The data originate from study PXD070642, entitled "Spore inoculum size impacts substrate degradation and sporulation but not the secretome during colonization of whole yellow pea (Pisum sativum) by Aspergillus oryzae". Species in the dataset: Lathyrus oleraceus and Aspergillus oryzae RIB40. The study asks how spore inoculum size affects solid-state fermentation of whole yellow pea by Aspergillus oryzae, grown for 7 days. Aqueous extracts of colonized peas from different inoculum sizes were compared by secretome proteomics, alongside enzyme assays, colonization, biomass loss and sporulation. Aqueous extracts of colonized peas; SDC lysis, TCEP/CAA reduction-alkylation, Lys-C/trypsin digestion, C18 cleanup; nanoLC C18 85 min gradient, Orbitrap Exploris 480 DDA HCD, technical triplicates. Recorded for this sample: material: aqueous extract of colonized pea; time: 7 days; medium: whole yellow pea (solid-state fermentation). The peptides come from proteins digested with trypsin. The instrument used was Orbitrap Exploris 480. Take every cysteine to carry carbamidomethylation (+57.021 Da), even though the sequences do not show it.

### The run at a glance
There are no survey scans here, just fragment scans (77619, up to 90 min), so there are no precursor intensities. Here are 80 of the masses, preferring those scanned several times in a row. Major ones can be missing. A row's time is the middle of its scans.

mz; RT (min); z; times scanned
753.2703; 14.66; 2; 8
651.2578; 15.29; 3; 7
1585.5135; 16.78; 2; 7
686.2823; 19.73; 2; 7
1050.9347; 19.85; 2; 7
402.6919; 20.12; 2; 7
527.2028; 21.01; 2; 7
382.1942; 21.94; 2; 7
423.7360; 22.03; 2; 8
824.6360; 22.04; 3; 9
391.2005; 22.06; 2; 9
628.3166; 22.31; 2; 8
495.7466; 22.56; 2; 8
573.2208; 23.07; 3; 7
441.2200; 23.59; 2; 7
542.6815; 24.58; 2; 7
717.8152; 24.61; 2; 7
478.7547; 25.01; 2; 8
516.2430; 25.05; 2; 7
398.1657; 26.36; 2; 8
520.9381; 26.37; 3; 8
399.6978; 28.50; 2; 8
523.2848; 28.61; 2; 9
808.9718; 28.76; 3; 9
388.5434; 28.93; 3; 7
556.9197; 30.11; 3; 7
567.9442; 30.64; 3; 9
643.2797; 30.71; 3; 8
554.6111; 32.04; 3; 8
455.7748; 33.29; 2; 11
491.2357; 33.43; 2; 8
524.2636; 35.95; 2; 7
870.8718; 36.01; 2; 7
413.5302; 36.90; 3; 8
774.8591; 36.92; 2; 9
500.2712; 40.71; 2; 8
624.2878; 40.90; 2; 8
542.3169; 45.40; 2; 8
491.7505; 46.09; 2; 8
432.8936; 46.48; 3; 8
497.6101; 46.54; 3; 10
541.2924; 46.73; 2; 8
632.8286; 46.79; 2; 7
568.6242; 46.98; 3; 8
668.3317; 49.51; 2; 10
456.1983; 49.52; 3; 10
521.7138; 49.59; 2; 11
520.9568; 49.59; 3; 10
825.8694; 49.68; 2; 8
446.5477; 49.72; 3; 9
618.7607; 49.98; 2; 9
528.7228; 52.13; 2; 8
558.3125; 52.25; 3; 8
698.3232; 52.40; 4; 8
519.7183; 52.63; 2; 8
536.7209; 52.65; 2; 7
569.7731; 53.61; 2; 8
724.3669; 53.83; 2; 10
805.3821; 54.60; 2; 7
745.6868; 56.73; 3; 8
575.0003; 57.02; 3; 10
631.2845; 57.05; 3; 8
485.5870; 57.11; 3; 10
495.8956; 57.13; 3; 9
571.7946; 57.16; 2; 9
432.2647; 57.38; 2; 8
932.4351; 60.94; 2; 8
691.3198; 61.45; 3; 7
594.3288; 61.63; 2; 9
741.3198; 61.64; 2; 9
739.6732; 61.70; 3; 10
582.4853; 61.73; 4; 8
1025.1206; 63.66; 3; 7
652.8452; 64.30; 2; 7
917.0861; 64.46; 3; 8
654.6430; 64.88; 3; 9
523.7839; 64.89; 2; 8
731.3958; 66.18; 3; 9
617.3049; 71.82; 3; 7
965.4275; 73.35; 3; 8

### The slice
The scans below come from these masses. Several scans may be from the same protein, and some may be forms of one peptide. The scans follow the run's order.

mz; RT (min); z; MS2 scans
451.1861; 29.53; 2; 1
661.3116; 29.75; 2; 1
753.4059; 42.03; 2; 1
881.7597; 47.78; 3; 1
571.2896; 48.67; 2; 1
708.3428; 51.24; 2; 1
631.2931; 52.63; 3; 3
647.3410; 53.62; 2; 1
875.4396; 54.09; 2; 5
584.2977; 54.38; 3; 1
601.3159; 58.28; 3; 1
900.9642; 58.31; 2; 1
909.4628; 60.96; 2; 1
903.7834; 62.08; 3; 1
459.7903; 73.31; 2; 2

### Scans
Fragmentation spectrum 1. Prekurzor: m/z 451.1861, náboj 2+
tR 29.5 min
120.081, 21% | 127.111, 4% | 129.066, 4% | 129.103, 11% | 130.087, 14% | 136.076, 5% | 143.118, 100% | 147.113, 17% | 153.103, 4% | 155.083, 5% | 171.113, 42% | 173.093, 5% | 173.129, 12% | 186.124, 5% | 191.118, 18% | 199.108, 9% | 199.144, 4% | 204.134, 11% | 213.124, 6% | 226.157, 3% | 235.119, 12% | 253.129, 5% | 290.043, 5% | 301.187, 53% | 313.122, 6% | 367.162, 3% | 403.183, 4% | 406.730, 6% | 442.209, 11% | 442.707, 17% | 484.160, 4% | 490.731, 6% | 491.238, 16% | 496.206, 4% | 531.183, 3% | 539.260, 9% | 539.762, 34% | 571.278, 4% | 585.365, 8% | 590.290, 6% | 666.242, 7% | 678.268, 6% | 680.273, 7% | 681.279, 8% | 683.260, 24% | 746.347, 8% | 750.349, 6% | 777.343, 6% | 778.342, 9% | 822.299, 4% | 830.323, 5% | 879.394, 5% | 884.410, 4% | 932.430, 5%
What each peak is: -
What it could be: no peptide assigned

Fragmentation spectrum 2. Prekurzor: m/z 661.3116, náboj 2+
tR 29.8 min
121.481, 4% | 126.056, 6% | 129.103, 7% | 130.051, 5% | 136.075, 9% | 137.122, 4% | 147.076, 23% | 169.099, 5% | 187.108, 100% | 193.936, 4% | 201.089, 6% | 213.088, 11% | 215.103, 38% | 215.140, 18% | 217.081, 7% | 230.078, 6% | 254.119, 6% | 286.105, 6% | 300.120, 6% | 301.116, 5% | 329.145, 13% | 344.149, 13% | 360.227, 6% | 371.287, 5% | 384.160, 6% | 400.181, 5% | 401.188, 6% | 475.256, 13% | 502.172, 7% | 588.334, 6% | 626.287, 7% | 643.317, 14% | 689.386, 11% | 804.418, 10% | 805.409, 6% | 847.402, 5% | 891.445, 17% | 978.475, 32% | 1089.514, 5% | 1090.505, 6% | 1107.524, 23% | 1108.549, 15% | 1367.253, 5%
What each peak is:
a2 187.108
b2 215.103
y9 978.475
y10 1107.524
internal TI 215.140
y8 891.445
internal DNV 329.145
y4 475.256
b3 344.149
y6 689.386
y7 804.418
internal ES 217.081
y1-H2O 129.103
y10-NH3 1090.505
y5 588.334
y3 360.227
internal DN 230.078
y10-H2O 1089.514
What it could be:
- DVESSDTIDNVK (confidence 99%)
Source protein: DNA, SC003 (AO090003000947, Q2UK54)

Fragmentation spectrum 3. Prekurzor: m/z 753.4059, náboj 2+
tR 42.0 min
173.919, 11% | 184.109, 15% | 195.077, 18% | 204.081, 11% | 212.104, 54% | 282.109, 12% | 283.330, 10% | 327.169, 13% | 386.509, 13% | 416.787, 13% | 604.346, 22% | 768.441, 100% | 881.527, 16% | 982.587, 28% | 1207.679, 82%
What each peak is:
y7 768.441
y11 1207.679
b2 212.104
y9 982.587
y11^2 604.346
b2-NH3 195.077
y8 881.527
a2 184.109
internal PQT 327.169
b3-NH3 282.109
What it could be:
- NPSPQTIPLNAPTR (confidence 90%)
Source protein: DNA, SC026 (AO090026000531, Q2UEP9)

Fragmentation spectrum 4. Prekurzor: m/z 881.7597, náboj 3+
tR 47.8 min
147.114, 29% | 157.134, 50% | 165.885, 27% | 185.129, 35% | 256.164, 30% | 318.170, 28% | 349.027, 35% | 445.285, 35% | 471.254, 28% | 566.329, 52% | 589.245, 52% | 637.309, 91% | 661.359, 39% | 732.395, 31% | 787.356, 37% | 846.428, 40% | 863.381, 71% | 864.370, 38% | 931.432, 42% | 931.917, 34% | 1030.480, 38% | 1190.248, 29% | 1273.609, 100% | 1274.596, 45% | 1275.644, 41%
What each peak is:
y12 1273.609
y12^2 637.309
b7-H2O 566.329
a2 157.134
y18^2 931.432
y8 846.428
y6 661.359
y20^2 1030.480
b2 185.129
y4 445.285
y7 732.395
b3 256.164
y1 147.114
b6 471.254
What it could be:
- AIAAGSLPTPTTSSDPSDQNATDNLAK (confidence 90%)
Source protein: DNA, SC026 (AO090026000531, Q2UEP9)

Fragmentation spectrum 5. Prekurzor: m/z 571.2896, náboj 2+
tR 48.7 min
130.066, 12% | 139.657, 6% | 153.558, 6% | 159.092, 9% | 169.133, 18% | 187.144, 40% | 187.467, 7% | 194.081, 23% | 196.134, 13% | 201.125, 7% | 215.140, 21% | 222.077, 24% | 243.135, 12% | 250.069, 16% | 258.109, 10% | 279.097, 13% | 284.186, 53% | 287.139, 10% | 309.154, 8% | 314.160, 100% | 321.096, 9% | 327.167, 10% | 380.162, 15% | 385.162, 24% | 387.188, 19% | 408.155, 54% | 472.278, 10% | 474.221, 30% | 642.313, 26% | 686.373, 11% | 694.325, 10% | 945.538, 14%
What each peak is:
a2 187.144
y4 474.221
y6 642.313
b2 215.140
b4 387.188
internal PTQ 327.167
y2-H2O 258.109
internal PTQ-H2O 309.154
What it could be:
- TLGDIPAPTQE (confidence 85%)
Source protein: DNA, SC111 (AO090701000221, Q2U907)

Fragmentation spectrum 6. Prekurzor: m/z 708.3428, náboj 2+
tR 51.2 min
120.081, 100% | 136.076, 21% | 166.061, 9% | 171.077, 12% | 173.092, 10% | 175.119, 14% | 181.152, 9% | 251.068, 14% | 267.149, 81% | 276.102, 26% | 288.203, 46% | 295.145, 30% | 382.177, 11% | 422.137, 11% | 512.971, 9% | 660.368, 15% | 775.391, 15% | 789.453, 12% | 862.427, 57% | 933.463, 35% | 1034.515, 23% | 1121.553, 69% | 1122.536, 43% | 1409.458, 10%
What each peak is:
imm(F) 120.081
a2 267.149
y11 1121.553
y8 862.427
y2 288.203
y9 933.463
b2 295.145
y10 1034.515
y6 660.368
y7 775.391
y1 175.119
b3 382.177
internal TA 173.092
What it could be:
- FFSTASDSAVDLR (confidence 99%)
Source protein: DNA, SC026 (AO090026000531, Q2UEP9)

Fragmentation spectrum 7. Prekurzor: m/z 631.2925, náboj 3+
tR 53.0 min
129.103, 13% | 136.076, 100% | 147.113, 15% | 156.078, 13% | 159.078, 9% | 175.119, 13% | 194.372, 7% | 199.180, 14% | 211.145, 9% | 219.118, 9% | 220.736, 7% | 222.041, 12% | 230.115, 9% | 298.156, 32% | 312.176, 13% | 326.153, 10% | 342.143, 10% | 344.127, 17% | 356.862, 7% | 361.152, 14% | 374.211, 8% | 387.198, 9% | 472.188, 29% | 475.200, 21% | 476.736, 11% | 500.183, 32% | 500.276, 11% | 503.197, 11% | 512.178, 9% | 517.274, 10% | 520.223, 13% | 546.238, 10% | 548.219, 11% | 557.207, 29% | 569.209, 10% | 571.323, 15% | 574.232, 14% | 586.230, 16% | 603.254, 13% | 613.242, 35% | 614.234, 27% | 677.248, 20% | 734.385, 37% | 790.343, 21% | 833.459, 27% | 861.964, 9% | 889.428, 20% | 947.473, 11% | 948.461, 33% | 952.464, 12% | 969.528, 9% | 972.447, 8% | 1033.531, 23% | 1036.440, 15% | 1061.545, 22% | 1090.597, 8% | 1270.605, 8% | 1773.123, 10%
What each peak is: -
What it could be: unknown

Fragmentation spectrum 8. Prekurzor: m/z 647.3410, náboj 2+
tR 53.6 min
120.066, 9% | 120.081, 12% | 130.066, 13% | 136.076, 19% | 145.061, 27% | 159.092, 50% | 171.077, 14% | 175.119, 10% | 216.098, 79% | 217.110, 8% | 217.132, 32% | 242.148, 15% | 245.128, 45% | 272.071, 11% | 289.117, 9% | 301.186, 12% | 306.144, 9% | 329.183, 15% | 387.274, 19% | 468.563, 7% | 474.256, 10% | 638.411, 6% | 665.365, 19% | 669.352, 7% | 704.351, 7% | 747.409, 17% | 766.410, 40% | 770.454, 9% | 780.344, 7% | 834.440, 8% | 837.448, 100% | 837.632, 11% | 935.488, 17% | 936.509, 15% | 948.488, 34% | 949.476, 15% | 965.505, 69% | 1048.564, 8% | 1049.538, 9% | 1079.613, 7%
What each peak is:
y7 837.448
b3 216.098
y8 965.505
y6 766.410
y8-NH3 948.488
b2 145.061
y3 387.274
imm(Y) 136.076
y5 665.365
internal LQ 242.148
b4 329.183
a4 301.186
y8-H2O^2 474.256
y1 175.119
What it could be:
- SGALQATYDLVR (confidence 99%)
Source protein: DNA, SC111 (AO090701000221, Q2U907)

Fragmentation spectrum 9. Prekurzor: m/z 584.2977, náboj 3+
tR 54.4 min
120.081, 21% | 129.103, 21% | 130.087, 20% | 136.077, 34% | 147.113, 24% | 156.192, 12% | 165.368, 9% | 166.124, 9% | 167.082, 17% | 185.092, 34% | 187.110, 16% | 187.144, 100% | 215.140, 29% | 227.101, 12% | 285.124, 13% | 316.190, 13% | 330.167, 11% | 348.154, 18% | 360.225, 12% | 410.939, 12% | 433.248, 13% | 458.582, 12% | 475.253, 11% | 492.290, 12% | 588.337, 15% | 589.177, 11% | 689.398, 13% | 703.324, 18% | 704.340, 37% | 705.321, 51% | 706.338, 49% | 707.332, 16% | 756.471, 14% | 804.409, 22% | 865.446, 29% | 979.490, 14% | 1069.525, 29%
What each peak is:
a2 187.144
b2 215.140
y1 147.113
y7 804.409
y1-H2O 129.103
y1-NH3 130.087
y5 588.337
b3 316.190
y3 360.225
y4 475.253
internal TLD 330.167
What it could be:
- TITLDVESSDTIDNVK selected as M+1 (confidence 90%)
Source protein: DNA, SC003 (AO090003000947, Q2UK54)

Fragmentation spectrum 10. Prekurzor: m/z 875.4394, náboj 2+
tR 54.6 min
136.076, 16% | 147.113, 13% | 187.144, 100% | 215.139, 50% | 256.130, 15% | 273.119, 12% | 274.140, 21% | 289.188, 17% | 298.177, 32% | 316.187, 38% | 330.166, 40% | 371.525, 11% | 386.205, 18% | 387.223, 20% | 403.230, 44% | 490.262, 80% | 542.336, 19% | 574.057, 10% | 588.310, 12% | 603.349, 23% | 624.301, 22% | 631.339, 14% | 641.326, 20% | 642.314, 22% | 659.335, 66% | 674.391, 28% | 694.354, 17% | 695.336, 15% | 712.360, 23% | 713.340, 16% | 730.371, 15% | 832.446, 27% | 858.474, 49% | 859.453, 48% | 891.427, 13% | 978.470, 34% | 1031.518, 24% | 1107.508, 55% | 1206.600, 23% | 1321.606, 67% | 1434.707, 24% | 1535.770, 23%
Relative to scan 2, this peptide measures about 428.26 Da heavier. The peaks in common include scan 2's y8, y9 and y10.
What each peak is:
a2 187.144
y12 1321.606
y10 1107.508
b2 215.139
b8 859.453
internal TLD 330.166
b3 316.187
y9 978.470
b3-H2O 298.177
y13 1434.707
y11 1206.600
y14 1535.770
y8 891.427
y1 147.113
What it could be:
- TITLDVESSDTIDNVK (confidence 99%)
Source protein: DNA, SC003 (AO090003000947, Q2UK54)

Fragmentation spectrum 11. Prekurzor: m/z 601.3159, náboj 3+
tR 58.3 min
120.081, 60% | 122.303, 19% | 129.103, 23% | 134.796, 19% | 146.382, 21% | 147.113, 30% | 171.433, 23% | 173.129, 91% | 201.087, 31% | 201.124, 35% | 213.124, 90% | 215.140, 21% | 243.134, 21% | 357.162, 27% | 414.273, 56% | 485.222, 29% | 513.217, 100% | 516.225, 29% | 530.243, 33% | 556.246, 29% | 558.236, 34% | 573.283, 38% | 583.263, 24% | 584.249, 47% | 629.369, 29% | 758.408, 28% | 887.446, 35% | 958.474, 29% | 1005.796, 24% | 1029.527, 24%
What each peak is:
a2 173.129
y4 414.273
b2 201.124
y8 887.446
y1 147.113
y9 958.474
y6 629.369
y7 758.408
y10 1029.527
y1-H2O 129.103
What it could be:
- TVSELEIAAEETNPGLK selected as M+1 (confidence 99%)
Source protein: DNA, SC111 (AO090701000221, Q2U907)

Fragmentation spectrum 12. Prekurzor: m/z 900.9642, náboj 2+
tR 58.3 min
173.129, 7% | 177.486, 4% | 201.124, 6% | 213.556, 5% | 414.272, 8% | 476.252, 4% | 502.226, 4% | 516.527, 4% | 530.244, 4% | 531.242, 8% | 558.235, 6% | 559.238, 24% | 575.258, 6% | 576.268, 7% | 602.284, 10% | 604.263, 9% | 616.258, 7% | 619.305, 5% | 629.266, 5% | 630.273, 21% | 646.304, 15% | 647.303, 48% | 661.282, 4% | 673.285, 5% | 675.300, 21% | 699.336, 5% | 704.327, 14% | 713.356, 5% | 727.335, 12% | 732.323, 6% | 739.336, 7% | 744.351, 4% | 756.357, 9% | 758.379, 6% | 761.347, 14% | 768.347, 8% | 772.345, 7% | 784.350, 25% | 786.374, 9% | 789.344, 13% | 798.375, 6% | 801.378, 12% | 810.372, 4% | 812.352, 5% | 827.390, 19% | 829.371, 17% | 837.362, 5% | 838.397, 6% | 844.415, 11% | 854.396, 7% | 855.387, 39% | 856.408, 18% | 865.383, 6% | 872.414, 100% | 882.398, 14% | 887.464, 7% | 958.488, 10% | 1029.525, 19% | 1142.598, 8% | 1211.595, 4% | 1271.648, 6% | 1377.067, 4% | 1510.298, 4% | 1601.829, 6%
What each peak is:
y10 1029.525
y9 958.488
y4 414.272
y11 1142.598
a2 173.129
b2 201.124
y12 1271.648
What it could be:
- TVSELEIAAEETNPGLK (confidence 90%)
Source protein: DNA, SC111 (AO090701000221, Q2U907)

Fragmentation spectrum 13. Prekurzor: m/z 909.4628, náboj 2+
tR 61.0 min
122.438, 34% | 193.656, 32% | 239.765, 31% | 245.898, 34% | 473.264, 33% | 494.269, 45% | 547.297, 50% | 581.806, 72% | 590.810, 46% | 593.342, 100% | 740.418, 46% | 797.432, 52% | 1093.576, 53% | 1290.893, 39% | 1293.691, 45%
What each peak is:
b6 593.342
b12-H2O^2 581.806
b11 1093.576
b8 797.432
b11^2 547.297
b7 740.418
b12^2 590.810
b13 1293.691
b5 494.269
What it could be:
- TAAHLVFGPAQSINSAAY (confidence 90%)
Source protein: DNA, SC111 (AO090701000221, Q2U907)

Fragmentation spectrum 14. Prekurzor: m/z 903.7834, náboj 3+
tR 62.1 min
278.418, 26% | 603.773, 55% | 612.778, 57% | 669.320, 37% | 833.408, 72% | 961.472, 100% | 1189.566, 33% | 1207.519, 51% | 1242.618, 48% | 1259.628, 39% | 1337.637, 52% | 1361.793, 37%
What each peak is:
y8 961.472
y7 833.408
b11^2 612.778
b11-H2O^2 603.773
b12 1337.637
b11-NH3 1207.519
y11-NH3 1242.618
y11 1259.628
b12^2 669.320
What it could be:
- QVVNDLHDSSEILANIQDQSSLQR (confidence 60%)
Source protein: DNA, SC111 (AO090701000221, Q2U907), if the peptide is right

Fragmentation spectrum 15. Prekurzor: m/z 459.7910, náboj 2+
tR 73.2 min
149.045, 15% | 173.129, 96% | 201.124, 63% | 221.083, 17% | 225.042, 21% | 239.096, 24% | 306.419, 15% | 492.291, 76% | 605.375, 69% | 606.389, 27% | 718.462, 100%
What each peak is:
y6 718.462
a2 173.129
y4 492.291
y5 605.375
b2 201.124
What it could be:
- SIILGIFR (confidence 85%)
Source protein: DNA, SC111 (AO090701000221, Q2U907)

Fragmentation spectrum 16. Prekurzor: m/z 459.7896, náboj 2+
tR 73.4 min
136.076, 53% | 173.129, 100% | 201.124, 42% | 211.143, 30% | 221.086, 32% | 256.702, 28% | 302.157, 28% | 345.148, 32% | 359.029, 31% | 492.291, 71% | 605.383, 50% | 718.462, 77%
The same precursor as scan 15 and at about the same time. Shared peaks include scan 15's b2, y4, y5 and y6.
What each peak is:
a2 173.129
y6 718.462
y4 492.291
y5 605.383
b2 201.124
What it could be:
- SIILGIFR (confidence 85%)
Source protein: DNA, SC111 (AO090701000221, Q2U907)

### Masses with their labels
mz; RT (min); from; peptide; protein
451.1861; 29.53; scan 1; unknown; -
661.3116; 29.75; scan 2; DVESSDTIDNVK; DNA, SC003 (Q2UK54)
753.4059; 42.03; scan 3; NPSPQTIPLNAPTR; DNA, SC026 (Q2UEP9)
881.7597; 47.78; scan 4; AIAAGSLPTPTTSSDPSDQNATDNLAK; DNA, SC026 (Q2UEP9)
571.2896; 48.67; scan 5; TLGDIPAPTQE; DNA, SC111 (Q2U907)
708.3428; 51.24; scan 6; FFSTASDSAVDLR; DNA, SC026 (Q2UEP9)
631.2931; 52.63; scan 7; unknown; -
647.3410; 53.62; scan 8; SGALQATYDLVR; DNA, SC111 (Q2U907)
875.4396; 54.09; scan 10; TITLDVESSDTIDNVK; DNA, SC003 (Q2UK54)
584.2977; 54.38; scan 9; TITLDVESSDTIDNVK selected as M+1; DNA, SC003 (Q2UK54)
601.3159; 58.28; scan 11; TVSELEIAAEETNPGLK selected as M+1; DNA, SC111 (Q2U907)
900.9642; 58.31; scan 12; TVSELEIAAEETNPGLK; DNA, SC111 (Q2U907)
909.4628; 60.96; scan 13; TAAHLVFGPAQSINSAAY; DNA, SC111 (Q2U907)
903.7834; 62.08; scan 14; QVVNDLHDSSEILANIQDQSSLQR (uncertain); DNA, SC111 (Q2U907), if the peptide is right
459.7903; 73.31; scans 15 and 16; SIILGIFR; DNA, SC111 (Q2U907)

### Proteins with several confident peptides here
- Scans 2, 9 and 10: 2 peptides of DNA, SC003 (AO090003000947, Q2UK54). These scans cover residues 14-29 of its 130 residues.
- Scans 3, 4 and 6: 3 peptides of DNA, SC026 (AO090026000531, Q2UEP9). These scans cover residues 17-43 and 51-77 of its 470 residues.
- Scans 5, 8, 11, 12, 13, 15 and 16: 5 peptides of DNA, SC111 (AO090701000221, Q2U907). These scans cover residues 206-223, 358-365, 388-399, 408-424 and 429-439 of its 439 residues. Scan 14 may belong here too.